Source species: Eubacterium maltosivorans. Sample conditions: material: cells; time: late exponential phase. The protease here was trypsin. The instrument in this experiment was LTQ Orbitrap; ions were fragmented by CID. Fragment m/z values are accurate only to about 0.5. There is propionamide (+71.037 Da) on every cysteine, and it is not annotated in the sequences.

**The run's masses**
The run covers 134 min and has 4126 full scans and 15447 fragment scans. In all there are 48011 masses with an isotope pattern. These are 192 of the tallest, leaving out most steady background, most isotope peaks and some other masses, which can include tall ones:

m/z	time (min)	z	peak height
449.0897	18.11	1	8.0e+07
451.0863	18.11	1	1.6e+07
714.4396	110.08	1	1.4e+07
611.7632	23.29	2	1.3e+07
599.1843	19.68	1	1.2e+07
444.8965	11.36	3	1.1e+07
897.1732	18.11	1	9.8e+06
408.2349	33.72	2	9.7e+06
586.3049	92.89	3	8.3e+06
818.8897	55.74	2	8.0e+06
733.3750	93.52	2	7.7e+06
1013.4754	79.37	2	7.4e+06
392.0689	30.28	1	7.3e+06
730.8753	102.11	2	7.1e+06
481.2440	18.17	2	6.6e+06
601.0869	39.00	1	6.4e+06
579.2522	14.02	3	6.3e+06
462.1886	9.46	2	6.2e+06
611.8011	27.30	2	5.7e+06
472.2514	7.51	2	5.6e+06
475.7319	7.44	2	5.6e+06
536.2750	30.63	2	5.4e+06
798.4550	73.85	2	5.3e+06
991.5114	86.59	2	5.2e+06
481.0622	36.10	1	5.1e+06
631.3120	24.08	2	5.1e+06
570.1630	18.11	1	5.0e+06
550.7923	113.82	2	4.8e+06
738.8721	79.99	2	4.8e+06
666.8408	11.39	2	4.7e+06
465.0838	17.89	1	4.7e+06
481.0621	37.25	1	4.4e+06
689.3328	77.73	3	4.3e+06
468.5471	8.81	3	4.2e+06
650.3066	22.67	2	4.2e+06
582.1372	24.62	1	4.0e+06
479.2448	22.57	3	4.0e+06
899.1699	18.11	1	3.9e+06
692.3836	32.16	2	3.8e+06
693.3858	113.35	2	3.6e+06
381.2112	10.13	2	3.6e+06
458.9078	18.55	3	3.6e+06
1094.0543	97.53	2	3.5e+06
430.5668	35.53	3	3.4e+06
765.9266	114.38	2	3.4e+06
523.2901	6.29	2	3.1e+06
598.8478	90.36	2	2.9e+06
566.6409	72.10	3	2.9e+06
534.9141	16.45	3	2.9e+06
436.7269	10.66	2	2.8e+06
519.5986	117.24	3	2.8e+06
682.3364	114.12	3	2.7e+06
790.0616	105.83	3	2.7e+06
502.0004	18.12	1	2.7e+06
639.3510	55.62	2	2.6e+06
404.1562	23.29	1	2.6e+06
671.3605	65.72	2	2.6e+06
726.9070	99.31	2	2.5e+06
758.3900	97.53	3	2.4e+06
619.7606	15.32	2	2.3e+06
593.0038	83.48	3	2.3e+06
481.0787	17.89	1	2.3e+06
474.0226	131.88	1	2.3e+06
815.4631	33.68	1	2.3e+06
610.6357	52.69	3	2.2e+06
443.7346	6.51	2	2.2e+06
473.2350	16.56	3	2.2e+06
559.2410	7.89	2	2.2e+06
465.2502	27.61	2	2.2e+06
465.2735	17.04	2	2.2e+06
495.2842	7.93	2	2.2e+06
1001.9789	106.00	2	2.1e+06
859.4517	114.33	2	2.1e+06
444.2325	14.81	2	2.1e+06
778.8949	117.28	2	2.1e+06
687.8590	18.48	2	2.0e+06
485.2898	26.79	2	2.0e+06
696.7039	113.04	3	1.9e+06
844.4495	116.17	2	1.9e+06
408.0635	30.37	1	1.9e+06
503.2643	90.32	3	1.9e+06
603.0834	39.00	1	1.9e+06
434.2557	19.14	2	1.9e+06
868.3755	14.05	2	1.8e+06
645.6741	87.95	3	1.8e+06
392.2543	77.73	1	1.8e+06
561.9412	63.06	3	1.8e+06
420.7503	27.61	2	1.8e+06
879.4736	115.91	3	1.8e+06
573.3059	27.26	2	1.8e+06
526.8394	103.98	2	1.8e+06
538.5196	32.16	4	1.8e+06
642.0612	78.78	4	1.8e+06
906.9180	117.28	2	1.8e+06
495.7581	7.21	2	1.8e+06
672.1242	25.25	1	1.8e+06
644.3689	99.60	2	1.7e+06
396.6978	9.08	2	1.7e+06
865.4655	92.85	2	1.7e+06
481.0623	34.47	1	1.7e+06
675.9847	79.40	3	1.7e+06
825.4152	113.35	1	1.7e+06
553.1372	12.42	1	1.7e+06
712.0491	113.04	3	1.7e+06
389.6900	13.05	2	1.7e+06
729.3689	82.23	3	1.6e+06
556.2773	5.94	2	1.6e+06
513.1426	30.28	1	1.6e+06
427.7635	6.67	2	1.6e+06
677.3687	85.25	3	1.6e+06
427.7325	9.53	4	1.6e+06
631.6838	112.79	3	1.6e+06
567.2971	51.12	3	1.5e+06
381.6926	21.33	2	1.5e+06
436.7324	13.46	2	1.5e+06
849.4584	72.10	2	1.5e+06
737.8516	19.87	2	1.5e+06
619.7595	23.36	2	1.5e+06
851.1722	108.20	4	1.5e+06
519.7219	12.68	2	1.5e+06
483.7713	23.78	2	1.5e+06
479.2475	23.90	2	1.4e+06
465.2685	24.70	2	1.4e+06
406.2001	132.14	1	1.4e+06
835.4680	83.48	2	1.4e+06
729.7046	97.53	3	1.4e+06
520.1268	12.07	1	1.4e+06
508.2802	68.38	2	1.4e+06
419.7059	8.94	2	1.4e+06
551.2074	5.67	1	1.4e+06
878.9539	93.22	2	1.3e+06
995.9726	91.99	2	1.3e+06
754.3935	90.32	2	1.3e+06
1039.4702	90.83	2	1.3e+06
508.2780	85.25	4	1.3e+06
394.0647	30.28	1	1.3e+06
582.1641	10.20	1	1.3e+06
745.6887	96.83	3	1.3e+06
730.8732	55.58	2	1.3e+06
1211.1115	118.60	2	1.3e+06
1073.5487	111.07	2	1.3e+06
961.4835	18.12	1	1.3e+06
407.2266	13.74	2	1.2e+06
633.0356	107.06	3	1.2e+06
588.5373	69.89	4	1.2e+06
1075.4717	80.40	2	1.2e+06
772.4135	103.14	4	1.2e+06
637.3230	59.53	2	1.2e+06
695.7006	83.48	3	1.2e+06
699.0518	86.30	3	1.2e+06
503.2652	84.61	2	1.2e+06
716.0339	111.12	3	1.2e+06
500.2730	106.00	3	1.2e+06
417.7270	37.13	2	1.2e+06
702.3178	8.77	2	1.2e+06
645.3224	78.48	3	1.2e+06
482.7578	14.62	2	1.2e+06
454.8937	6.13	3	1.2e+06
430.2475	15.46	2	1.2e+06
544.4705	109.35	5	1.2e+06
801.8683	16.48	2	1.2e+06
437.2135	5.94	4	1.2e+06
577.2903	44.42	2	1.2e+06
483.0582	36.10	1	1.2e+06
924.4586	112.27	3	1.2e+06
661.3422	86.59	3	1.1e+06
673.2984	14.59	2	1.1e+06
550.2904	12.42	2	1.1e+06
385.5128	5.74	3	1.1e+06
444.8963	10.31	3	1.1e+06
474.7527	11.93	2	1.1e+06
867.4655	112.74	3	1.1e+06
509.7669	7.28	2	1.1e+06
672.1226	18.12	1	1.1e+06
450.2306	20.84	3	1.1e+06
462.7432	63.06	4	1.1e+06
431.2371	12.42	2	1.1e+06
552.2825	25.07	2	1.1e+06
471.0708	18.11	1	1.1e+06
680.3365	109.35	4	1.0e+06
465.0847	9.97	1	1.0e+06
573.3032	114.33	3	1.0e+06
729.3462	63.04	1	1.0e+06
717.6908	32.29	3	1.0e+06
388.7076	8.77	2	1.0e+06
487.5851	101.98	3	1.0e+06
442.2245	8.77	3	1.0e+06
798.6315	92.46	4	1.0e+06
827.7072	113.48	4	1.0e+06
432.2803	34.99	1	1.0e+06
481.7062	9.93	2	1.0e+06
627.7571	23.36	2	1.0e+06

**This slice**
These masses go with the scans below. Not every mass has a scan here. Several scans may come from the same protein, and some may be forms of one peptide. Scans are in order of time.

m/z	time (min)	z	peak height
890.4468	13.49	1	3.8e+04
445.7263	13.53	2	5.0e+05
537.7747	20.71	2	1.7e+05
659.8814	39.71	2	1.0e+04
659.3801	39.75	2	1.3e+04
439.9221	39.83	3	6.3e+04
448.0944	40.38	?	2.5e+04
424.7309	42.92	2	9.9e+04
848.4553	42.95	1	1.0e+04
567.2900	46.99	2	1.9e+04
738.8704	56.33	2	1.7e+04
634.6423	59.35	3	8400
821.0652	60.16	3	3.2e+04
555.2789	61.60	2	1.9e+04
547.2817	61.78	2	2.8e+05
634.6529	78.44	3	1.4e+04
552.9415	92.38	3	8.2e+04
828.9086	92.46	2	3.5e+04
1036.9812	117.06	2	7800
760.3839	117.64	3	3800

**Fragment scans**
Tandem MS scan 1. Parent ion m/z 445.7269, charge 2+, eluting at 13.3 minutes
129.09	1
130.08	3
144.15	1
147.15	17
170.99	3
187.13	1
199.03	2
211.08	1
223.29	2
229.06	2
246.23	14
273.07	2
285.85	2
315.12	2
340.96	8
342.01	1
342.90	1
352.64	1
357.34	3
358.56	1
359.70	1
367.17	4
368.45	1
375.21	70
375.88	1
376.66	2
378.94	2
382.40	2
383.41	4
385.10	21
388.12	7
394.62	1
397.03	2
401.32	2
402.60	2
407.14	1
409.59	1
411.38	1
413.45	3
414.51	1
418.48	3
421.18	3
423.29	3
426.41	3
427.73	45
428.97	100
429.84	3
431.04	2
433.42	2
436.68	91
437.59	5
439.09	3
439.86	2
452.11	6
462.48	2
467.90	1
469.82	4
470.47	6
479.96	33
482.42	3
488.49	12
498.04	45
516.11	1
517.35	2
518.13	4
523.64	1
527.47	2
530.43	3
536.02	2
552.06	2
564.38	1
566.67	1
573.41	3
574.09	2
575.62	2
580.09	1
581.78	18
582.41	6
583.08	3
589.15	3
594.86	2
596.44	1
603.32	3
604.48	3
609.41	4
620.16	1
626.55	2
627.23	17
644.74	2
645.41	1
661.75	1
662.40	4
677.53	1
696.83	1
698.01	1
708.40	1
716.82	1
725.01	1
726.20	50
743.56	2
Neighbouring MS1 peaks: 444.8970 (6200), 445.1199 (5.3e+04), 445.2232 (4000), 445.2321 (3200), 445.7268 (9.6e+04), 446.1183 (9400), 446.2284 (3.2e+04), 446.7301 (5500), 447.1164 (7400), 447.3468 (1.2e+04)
Proposed sequence: EGDTIEVK 99%
From: Small ribosomal subunit protein uS4 (rpsD, A0A4P9CAH6)
Ion assignments: 147.15 -> y1, 246.23 -> y2, 375.21 -> y3, 488.49 -> y4, 130.08 -> y1-NH3, 357.34 -> y3-H2O, 385.10 -> b4-H2O, 627.23 -> b6-H2O, 436.68 -> precursor-H2O^2

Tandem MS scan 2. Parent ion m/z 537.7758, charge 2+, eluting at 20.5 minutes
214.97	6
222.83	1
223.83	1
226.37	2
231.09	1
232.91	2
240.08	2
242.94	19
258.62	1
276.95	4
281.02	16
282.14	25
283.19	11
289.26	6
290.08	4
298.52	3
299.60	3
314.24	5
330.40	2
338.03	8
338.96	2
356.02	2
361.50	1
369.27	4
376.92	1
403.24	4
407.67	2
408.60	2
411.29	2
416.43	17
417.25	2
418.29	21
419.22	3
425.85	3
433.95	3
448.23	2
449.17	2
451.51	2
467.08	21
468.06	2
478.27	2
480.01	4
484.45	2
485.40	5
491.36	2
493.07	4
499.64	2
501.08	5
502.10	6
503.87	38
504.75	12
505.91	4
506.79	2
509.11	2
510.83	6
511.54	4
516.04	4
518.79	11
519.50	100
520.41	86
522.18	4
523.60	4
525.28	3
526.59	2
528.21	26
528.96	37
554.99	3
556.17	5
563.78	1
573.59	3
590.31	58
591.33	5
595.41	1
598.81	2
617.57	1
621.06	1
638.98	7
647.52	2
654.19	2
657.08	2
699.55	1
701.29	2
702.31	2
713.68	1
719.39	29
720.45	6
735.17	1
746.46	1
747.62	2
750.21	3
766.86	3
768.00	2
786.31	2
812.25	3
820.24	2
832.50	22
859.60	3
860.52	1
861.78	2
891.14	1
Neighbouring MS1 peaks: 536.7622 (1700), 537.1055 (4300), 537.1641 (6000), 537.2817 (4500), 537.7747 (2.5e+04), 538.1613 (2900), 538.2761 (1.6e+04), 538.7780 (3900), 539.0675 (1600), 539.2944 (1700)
Proposed sequence: EILEATENR 99%
From: Small ribosomal subunit protein uS4 (rpsD, A0A4P9CAH6)
Ion assignments: 289.26 -> y2, 418.29 -> y3, 519.50 -> y4, 590.31 -> y5, 719.39 -> y6, 832.50 -> y7, 485.40 -> b4, 528.96 -> precursor-H2O^2, 419.22 -> y3 M+1, 591.33 -> y5 M+1, 720.45 -> y6 M+1

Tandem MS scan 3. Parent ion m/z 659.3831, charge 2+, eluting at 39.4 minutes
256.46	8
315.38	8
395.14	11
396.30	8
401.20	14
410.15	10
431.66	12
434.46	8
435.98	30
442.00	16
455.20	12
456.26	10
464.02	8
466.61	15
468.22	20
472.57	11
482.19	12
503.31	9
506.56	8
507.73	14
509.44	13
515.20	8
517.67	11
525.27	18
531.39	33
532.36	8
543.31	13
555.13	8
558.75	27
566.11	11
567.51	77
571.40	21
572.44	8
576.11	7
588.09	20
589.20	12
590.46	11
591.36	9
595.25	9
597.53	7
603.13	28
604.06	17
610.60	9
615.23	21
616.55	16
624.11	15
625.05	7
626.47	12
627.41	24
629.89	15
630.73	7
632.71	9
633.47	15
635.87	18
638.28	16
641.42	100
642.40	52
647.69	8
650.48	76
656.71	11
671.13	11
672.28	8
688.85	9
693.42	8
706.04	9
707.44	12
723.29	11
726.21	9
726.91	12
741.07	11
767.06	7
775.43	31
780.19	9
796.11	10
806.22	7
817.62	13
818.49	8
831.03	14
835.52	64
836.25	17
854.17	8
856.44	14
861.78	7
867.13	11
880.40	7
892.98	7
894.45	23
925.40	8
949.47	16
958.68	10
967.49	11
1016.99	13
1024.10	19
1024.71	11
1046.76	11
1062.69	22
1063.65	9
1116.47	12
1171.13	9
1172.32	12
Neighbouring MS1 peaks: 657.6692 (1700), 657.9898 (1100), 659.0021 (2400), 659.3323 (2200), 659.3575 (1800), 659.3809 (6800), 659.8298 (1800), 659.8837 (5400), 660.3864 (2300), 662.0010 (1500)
Proposed sequence: LAANIEQGKVFK 95%
From: Rubrerythrin family protein (CPZ25_016520, A0A4P9CB56)
Ion assignments: 835.52 -> y7, 1062.69 -> y9, 567.51 -> y10^2, 925.40 -> b9, 1024.71 -> b10, 503.31 -> y4-H2O, 595.25 -> b6-NH3, 650.48 -> precursor-H2O^2, 1063.65 -> y9 M+1

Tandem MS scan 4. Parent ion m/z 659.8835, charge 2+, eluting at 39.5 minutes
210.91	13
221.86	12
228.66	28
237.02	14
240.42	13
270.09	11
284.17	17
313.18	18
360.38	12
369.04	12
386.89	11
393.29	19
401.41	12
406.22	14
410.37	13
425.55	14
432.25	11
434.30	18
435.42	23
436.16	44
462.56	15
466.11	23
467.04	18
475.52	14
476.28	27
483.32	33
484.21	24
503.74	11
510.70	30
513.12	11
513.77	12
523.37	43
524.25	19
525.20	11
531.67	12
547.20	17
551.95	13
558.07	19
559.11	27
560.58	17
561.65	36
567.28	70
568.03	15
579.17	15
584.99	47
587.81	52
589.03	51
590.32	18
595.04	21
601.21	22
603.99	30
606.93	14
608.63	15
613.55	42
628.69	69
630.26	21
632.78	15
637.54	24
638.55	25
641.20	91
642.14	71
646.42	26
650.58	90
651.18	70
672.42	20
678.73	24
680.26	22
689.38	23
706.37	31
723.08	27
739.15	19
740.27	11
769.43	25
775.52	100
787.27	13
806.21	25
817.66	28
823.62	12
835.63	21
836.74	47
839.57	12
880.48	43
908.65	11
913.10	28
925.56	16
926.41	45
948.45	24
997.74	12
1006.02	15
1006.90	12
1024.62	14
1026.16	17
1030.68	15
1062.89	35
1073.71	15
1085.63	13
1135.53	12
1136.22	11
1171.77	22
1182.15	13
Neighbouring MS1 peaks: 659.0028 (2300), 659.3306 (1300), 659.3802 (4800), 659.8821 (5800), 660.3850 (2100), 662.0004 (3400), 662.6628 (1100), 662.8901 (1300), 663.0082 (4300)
Proposed sequence: LAANIEQGKVFK at M+1 99%
From: Rubrerythrin family protein (CPZ25_016520, A0A4P9CB56)
Ion assignments: 393.29 -> y3, 706.37 -> y6, 835.63 -> y7, 948.45 -> y8, 1062.89 -> y9, 567.28 -> y10^2, 483.32 -> b5, 925.56 -> b9, 1024.62 -> b10, 1171.77 -> b11, 650.58 -> precursor-H2O^2

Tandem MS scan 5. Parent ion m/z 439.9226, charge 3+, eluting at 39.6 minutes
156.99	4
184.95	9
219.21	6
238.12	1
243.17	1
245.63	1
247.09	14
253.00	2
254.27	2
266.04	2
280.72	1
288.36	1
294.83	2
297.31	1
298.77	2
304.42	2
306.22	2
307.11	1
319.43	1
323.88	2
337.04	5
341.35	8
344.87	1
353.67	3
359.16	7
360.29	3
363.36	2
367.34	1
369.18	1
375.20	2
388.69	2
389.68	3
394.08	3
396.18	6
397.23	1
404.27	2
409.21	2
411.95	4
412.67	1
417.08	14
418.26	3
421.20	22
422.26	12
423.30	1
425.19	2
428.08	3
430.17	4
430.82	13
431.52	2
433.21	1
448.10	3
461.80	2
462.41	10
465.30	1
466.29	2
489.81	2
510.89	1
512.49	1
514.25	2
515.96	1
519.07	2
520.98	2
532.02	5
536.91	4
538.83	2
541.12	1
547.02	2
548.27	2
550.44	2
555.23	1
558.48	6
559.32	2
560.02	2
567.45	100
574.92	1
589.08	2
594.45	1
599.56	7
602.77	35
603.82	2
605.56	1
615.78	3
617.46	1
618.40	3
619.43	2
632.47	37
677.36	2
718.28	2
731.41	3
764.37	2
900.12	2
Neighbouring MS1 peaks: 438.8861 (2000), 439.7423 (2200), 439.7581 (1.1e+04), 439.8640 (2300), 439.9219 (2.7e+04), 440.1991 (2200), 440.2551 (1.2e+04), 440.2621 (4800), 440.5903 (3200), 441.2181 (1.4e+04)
Proposed sequence: LAANIEQGKVFK 99%
From: Rubrerythrin family protein (CPZ25_016520, A0A4P9CB56)
Ion assignments: 353.67 -> y6^2, 532.02 -> y9^2, 567.45 -> y10^2, 602.77 -> y11^2, 184.95 -> b2

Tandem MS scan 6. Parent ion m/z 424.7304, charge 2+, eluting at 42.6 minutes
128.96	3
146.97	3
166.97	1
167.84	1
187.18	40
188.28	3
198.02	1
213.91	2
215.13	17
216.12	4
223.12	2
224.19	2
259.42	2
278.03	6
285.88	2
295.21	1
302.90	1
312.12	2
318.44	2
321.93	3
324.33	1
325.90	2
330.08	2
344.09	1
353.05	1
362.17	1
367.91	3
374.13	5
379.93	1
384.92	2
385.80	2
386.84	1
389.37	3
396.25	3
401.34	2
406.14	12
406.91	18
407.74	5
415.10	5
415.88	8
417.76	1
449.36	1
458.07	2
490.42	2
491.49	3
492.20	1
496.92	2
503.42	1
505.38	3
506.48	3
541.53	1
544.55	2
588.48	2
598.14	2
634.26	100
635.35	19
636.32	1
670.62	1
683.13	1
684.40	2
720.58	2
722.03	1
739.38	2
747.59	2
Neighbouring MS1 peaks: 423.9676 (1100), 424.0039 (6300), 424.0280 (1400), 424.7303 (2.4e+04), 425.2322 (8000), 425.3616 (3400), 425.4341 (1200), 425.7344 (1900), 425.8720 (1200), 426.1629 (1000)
Proposed sequence: TLENLMK 98%
From: a variant or close relative of Rubrerythrin family protein (CPZ25_016520, A0A4P9CB56)
Ion assignments: 146.97 -> y1, 278.03 -> y2, 505.38 -> y4, 634.26 -> y5, 215.13 -> b2, 128.96 -> y1-H2O, 684.40 -> b6-H2O, 187.18 -> a2, 635.35 -> y5 M+1

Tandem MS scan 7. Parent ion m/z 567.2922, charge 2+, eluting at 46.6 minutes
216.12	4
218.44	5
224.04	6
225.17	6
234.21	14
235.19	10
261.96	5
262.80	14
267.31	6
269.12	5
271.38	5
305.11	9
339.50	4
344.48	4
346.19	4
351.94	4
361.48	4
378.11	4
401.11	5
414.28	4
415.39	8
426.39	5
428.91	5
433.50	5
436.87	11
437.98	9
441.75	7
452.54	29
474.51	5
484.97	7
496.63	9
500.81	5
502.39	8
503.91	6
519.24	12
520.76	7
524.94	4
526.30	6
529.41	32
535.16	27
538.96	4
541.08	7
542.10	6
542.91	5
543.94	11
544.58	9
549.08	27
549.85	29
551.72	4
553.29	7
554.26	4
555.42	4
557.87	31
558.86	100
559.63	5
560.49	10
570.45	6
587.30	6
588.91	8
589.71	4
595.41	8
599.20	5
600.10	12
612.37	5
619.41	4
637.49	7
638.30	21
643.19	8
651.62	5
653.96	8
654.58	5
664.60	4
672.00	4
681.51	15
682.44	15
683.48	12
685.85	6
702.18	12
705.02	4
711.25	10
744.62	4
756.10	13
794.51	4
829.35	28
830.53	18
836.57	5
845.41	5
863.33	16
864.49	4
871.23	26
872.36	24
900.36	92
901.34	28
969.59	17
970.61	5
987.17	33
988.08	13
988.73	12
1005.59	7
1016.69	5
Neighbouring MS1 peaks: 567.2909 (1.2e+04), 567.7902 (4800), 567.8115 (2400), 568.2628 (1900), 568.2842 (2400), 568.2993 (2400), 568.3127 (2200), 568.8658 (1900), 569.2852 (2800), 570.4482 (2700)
Proposed sequence: NRYTFFASK 70%
From: Rubrerythrin family protein (CPZ25_016520, A0A4P9CB56), if the peptide is right
Ion assignments: 234.21 -> y2, 305.11 -> y3, 599.20 -> y5, 863.33 -> y7, 535.16 -> b4, 829.35 -> b6, 900.36 -> b7, 987.17 -> b8, 216.12 -> y2-H2O, 845.41 -> y7-H2O, 682.44 -> b5 or y6-H2O, 557.87 -> precursor-H2O^2, 830.53 -> b6 M+1, 864.49 -> y7 M+1, 901.34 -> b7 M+1, 988.08 -> b8 M+1

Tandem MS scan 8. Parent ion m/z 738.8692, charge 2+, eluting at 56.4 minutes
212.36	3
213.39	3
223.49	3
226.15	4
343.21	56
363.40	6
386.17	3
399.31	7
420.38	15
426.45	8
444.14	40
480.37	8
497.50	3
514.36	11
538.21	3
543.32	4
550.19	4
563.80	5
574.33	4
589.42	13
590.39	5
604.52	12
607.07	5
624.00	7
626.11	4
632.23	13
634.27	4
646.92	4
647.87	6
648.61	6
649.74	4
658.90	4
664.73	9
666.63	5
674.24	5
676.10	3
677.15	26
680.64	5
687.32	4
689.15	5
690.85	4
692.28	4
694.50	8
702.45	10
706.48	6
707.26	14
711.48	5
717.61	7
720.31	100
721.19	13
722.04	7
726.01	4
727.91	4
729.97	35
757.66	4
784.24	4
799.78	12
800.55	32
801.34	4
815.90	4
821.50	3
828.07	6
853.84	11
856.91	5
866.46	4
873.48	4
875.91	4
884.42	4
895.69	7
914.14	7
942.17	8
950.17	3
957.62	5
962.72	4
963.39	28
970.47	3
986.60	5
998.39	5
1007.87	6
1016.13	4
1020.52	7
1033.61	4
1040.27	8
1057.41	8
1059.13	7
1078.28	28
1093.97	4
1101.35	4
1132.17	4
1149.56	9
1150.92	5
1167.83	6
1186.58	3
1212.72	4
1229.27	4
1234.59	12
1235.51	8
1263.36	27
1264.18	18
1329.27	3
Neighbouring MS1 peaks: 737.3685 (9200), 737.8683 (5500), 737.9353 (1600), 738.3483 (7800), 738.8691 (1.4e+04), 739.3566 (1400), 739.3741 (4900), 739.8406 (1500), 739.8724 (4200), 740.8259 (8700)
Proposed sequence: NVNADYPVALGDTK 99%
From: Rubrerythrin family protein (CPZ25_016520, A0A4P9CB56)
Ion assignments: 420.38 -> y4, 604.52 -> y6, 800.55 -> y8, 963.39 -> y9, 1078.28 -> y10, 1149.56 -> y11, 1263.36 -> y12, 632.23 -> y12^2, 399.31 -> b4, 514.36 -> b5, 677.15 -> b6, 873.48 -> b8, 1057.41 -> b10, 343.21 -> y7-H2O^2, 729.97 -> precursor-H2O^2, 1264.18 -> y12 M+1

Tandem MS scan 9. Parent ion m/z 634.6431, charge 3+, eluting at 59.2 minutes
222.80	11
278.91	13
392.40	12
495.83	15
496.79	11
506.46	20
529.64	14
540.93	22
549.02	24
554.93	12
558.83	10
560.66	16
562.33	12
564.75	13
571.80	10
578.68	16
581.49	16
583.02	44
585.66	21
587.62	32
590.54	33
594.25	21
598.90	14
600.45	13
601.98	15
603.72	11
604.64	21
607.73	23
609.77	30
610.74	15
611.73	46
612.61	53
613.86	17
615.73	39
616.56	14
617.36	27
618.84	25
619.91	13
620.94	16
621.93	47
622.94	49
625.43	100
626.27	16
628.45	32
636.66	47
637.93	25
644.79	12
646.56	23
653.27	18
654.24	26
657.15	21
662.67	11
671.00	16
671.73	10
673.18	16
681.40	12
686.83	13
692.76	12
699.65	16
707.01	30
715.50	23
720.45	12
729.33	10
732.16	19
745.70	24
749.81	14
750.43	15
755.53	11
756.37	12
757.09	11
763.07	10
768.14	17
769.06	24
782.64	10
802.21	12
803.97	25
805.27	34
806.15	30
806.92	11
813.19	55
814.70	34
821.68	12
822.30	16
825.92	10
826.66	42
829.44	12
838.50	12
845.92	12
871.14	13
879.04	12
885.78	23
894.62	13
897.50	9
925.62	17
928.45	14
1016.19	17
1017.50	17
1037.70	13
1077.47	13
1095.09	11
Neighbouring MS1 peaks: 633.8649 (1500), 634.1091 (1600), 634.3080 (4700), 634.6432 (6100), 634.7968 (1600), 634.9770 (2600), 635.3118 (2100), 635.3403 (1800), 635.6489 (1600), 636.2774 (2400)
Proposed sequence: LYDAFASDKSGSVAMNPK at M+1 70% or LYDAFASDKSGSVAMN(deam)PK 25%
Either deamidation, or the instrument picked a heavier isotope.
From: Penicillin-binding transpeptidase domain-containing protein (CPZ25_003095, A0A4P9C4U1)
Ion assignments (best match): 646.56 -> y13^2, 755.53 -> y15^2, 813.19 -> y16^2, 894.62 -> y17^2, 681.40 -> b6, 506.46 -> b9^2, 621.93 -> b12^2, 707.01 -> b14^2, 829.44 -> b16^2, 628.45 -> precursor-H2O^3

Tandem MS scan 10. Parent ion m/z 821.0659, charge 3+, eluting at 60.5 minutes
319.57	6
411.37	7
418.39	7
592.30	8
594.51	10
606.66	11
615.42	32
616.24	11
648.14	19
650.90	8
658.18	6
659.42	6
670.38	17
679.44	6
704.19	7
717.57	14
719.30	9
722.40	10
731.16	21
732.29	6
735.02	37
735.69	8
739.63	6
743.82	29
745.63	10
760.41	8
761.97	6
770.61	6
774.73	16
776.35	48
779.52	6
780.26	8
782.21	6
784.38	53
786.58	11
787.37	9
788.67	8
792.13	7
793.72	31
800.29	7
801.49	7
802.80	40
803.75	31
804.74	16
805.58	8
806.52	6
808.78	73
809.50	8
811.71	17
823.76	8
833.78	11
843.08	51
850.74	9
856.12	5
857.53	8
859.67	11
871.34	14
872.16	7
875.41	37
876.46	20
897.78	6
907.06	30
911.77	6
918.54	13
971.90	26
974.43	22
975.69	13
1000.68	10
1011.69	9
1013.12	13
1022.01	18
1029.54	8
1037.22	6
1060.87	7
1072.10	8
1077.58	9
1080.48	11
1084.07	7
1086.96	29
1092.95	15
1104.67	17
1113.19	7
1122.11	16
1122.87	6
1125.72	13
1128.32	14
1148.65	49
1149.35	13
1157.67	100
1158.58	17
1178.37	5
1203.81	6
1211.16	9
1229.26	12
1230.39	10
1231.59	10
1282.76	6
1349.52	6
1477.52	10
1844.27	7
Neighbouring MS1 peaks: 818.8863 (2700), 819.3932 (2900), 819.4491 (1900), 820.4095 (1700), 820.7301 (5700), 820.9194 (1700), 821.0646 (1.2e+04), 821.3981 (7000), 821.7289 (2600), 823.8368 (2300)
Proposed sequence: SGSSHEYNIQKDMLPLVGDGASR 45%
From: M18 family aminopeptidase (CPZ25_019475, A0A4V1GMI5), if the peptide is right
Ion assignments: 871.34 -> y9, 615.42 -> y12^2, 743.82 -> y14^2, 800.29 -> y15^2, 857.53 -> y16^2, 1072.10 -> y19^2, 1231.59 -> b11, 1477.52 -> b13, 739.63 -> b13^2, 735.02 -> y14-H2O^2, 872.16 -> y9 M+1

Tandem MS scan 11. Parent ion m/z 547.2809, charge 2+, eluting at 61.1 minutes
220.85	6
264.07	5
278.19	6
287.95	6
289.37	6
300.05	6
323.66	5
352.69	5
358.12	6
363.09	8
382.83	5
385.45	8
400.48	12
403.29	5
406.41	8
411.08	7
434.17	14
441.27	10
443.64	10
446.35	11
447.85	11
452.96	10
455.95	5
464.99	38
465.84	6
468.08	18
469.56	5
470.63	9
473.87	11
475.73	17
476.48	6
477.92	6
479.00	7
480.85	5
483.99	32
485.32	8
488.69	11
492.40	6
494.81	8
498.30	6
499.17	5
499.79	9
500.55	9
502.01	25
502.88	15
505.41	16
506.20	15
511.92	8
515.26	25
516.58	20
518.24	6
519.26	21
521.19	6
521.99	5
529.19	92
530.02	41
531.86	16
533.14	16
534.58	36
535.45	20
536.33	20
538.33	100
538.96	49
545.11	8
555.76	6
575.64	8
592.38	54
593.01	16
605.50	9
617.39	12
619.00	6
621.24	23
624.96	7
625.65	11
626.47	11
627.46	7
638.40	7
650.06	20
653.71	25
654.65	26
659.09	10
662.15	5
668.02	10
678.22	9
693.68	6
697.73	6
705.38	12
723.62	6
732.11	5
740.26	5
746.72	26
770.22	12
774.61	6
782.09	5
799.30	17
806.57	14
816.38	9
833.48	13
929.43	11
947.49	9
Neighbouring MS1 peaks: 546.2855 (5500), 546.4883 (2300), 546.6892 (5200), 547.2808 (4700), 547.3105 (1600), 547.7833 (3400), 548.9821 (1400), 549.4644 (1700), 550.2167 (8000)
Proposed sequence: GTETLSNLMK 99%
From: Rubrerythrin family protein (CPZ25_016520, A0A4P9CB56)
Ion assignments: 278.19 -> y2, 505.41 -> y4, 592.38 -> y5, 705.38 -> y6, 806.57 -> y7, 816.38 -> b8, 947.49 -> b9, 929.43 -> b9-H2O, 538.33 -> precursor-H2O^2

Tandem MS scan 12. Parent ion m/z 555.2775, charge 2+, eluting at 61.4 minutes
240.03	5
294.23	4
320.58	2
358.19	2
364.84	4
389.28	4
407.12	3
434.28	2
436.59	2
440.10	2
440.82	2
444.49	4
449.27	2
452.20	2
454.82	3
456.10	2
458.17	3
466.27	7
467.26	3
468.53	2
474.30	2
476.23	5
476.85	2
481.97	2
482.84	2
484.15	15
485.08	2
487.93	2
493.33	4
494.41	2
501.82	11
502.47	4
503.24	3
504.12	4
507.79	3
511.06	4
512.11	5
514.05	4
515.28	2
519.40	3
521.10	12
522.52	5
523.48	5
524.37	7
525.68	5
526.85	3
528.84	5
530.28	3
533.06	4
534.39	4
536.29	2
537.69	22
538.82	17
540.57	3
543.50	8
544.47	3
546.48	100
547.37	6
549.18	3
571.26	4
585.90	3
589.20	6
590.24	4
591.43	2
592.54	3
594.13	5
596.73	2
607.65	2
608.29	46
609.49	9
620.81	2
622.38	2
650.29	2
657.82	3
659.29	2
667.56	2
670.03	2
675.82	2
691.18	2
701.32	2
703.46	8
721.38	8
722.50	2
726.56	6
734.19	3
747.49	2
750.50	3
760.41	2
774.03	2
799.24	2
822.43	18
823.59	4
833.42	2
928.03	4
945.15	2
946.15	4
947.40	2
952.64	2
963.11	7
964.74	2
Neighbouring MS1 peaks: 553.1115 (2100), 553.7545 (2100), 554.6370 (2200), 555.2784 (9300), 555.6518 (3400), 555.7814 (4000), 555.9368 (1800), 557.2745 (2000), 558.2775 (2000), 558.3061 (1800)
Against scan 11, the neutral mass is about 15.99 Da heavier. Moved by the same mass: that scan's y2 to 294.23, y4 to 521.10, y5 to 608.29, y6 to 721.38, y7 to 822.43.
Proposed sequence: GTETLSNLM(ox)K 99%
From: Rubrerythrin family protein (CPZ25_016520, A0A4P9CB56)
Ion assignments: 294.23 -> y2, 407.12 -> y3, 521.10 -> y4, 608.29 -> y5, 721.38 -> y6, 822.43 -> y7, 589.20 -> b6, 484.15 -> b5-H2O, 571.26 -> b6-H2O, 703.46 -> b7 or y6-H2O, 546.48 -> precursor-H2O^2, 485.08 -> b5-H2O M+1, 609.49 -> y5 M+1, 722.50 -> y6 M+1, 823.59 -> y7 M+1

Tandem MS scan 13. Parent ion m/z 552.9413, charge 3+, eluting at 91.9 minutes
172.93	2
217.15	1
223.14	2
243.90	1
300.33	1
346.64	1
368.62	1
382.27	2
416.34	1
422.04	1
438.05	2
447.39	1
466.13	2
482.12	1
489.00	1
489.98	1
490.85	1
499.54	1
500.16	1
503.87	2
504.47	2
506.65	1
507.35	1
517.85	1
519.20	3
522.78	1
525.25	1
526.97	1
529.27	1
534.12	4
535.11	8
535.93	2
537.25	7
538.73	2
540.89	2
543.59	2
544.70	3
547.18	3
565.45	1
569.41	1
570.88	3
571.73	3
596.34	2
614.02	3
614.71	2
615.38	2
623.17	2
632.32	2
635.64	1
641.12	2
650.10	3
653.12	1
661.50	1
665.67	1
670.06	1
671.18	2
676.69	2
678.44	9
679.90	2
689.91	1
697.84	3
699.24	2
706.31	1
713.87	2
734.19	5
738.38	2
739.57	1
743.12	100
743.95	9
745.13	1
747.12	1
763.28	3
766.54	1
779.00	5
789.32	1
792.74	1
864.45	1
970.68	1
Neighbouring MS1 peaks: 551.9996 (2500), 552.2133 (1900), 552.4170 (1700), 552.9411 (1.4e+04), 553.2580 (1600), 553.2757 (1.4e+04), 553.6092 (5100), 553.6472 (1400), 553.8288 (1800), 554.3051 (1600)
Proposed sequence: TAEEEGFKDIAATFK 99%
From: a variant or close relative of Rubrerythrin family protein (CPZ25_016520, A0A4P9CB56)
Ion assignments: 466.13 -> y4, 537.25 -> y5, 650.10 -> y6, 614.02 -> y11^2, 678.44 -> y12^2, 743.12 -> y13^2, 596.34 -> b11^2

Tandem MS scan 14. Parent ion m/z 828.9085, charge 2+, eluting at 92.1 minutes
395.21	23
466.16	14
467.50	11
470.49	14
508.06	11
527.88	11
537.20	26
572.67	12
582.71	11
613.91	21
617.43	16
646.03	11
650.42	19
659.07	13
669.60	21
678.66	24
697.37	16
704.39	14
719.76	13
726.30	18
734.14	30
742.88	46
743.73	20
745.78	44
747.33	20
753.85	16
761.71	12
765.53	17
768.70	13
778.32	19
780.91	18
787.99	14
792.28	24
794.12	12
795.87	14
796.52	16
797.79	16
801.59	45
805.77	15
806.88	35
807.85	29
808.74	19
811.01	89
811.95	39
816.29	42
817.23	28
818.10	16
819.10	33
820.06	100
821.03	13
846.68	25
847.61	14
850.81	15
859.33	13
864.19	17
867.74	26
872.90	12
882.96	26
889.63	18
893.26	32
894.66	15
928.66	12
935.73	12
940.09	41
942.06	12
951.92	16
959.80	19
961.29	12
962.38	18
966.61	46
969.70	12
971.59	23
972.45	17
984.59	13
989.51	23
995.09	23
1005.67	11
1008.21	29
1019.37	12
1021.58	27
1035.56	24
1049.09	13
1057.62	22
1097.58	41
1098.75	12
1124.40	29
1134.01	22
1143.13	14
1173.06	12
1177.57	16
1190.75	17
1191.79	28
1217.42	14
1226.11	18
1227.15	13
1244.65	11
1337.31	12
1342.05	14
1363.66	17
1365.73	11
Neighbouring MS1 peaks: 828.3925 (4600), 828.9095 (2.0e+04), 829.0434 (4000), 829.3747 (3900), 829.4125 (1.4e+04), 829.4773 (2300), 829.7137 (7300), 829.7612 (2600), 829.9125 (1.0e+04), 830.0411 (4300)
The same neutral mass as scan 13, in a different charge state and at about the same time. The peaks in common include scan 13's y4, y5, y6 and y13^2.
Proposed sequence: TAEEEGFKDIAATFK 99%
From: a variant or close relative of Rubrerythrin family protein (CPZ25_016520, A0A4P9CB56)
Ion assignments: 395.21 -> y3, 466.16 -> y4, 537.20 -> y5, 650.42 -> y6, 765.53 -> y7, 893.26 -> y8, 1097.58 -> y10, 742.88 -> y13^2, 1363.66 -> b13, 820.06 -> precursor-H2O^2, 1098.75 -> y10 M+1

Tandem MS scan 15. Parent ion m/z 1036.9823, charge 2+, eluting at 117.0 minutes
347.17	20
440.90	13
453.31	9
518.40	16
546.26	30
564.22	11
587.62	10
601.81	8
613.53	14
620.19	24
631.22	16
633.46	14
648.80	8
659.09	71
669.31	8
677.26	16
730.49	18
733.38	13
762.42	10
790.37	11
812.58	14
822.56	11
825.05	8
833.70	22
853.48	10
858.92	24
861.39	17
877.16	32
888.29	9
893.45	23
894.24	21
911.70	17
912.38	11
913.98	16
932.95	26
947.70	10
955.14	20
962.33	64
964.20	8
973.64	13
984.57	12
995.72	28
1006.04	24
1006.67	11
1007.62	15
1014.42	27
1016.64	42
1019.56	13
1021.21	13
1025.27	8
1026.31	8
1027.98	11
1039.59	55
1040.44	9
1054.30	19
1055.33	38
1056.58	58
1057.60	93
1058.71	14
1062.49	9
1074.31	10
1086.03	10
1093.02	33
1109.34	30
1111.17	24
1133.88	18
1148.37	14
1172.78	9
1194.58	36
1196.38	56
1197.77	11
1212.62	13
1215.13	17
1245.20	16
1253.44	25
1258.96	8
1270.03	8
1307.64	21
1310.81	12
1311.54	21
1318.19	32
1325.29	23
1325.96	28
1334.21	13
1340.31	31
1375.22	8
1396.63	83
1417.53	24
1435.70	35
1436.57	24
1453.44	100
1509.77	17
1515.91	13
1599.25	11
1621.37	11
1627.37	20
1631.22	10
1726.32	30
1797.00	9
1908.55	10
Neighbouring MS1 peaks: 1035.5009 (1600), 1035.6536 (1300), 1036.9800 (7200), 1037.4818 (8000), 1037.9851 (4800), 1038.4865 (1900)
Proposed sequence: EGFDDIAESFTQICVAEK 99%
From: Rubrerythrin family protein (CPZ25_016520, A0A4P9CB56)
Ion assignments: 620.19 -> y5, 962.33 -> y8, 1109.34 -> y9, 1196.38 -> y10, 1396.63 -> y12, 877.16 -> b8, 964.20 -> b9, 1111.17 -> b10, 1340.31 -> b12, 1453.44 -> b13, 1627.37 -> b14, 659.09 -> b6-H2O, 861.39 -> y7 or y15-H2O^2, 1027.98 -> precursor-H2O^2

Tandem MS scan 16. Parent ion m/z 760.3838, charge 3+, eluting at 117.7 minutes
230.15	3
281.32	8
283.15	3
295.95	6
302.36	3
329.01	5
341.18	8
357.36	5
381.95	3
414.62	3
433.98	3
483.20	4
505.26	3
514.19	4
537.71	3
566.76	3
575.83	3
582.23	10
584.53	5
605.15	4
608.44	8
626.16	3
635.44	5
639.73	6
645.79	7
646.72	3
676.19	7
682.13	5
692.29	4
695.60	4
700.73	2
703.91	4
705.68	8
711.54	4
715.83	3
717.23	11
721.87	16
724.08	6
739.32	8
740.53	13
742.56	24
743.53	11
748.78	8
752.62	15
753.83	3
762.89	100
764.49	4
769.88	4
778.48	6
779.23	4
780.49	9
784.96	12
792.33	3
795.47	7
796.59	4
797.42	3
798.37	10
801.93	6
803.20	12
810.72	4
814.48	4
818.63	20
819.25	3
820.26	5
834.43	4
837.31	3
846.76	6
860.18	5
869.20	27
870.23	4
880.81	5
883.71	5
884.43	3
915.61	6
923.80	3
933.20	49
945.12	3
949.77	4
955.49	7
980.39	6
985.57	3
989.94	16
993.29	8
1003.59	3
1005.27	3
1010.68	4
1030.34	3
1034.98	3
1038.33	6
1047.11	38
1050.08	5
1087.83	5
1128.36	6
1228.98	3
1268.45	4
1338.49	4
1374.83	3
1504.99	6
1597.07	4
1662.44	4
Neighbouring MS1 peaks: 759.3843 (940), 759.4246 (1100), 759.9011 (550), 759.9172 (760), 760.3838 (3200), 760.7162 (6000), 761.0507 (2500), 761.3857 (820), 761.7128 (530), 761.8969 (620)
Proposed sequence: DADLQTMAALLGMKTEDIQSK 99%
From: Penicillin-binding transpeptidase domain-containing protein (CPZ25_003095, A0A4P9C4U1)
Ion assignments: 820.26 -> y7, 717.23 -> y13^2, 752.62 -> y14^2, 818.63 -> y15^2, 869.20 -> y16^2, 933.20 -> y17^2, 989.94 -> y18^2, 1047.11 -> y19^2, 1030.34 -> b10, 803.20 -> y7-NH3

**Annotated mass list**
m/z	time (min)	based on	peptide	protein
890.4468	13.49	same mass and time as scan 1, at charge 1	EGDTIEVK	rpsD
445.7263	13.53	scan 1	EGDTIEVK	rpsD
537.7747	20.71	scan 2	EILEATENR	rpsD
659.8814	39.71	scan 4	LAANIEQGKVFK at M+1	Rubrerythrin family protein (A0A4P9CB56)
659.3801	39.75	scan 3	LAANIEQGKVFK	Rubrerythrin family protein (A0A4P9CB56)
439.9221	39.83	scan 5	LAANIEQGKVFK	Rubrerythrin family protein (A0A4P9CB56)
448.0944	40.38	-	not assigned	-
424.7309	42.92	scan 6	TLENLMK	a variant or close relative of Rubrerythrin family protein (A0A4P9CB56)
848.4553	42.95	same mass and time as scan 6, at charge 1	TLENLMK	a variant or close relative of Rubrerythrin family protein (A0A4P9CB56)
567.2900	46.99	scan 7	NRYTFFASK (uncertain)	Rubrerythrin family protein (A0A4P9CB56), if the peptide is right
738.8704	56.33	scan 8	NVNADYPVALGDTK	Rubrerythrin family protein (A0A4P9CB56)
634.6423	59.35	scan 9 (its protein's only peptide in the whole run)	LYDAFASDKSGSVAMNPK at M+1 (uncertain)	Penicillin-binding transpeptidase domain-containing protein (A0A4P9C4U1) (rests on one peptide)
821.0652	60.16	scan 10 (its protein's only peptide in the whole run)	SGSSHEYNIQKDMLPLVGDGASR (only a guess)	M18 family aminopeptidase (A0A4V1GMI5), if the peptide is right (rests on one peptide)
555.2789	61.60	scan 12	GTETLSNLM(ox)K	Rubrerythrin family protein (A0A4P9CB56)
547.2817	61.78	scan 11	GTETLSNLMK	Rubrerythrin family protein (A0A4P9CB56)
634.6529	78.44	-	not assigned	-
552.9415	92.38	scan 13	TAEEEGFKDIAATFK	a variant or close relative of Rubrerythrin family protein (A0A4P9CB56)
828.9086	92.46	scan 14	TAEEEGFKDIAATFK	a variant or close relative of Rubrerythrin family protein (A0A4P9CB56)
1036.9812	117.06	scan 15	EGFDDIAESFTQICVAEK	Rubrerythrin family protein (A0A4P9CB56)
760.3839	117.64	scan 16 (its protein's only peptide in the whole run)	DADLQTMAALLGMKTEDIQSK	Penicillin-binding transpeptidase domain-containing protein (A0A4P9C4U1) (rests on one peptide)

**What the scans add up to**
- Scans 1 and 2: 2 peptides of Small ribosomal subunit protein uS4 (rpsD, A0A4P9CAH6). These scans cover residues 142-149 and 160-168 of its 209 residues.
- Scans 3, 4, 5, 6, 8, 11, 12, 13, 14 and 15: 6 peptides of Rubrerythrin family protein (CPZ25_016520, A0A4P9CB56) or of its close relatives. Scan 7 may belong here too.
- Scans 9 and 16: 2 peptides of Penicillin-binding transpeptidase domain-containing protein (CPZ25_003095, A0A4P9C4U1). These scans cover residues 193-213 and 362-379 of its 686 residues.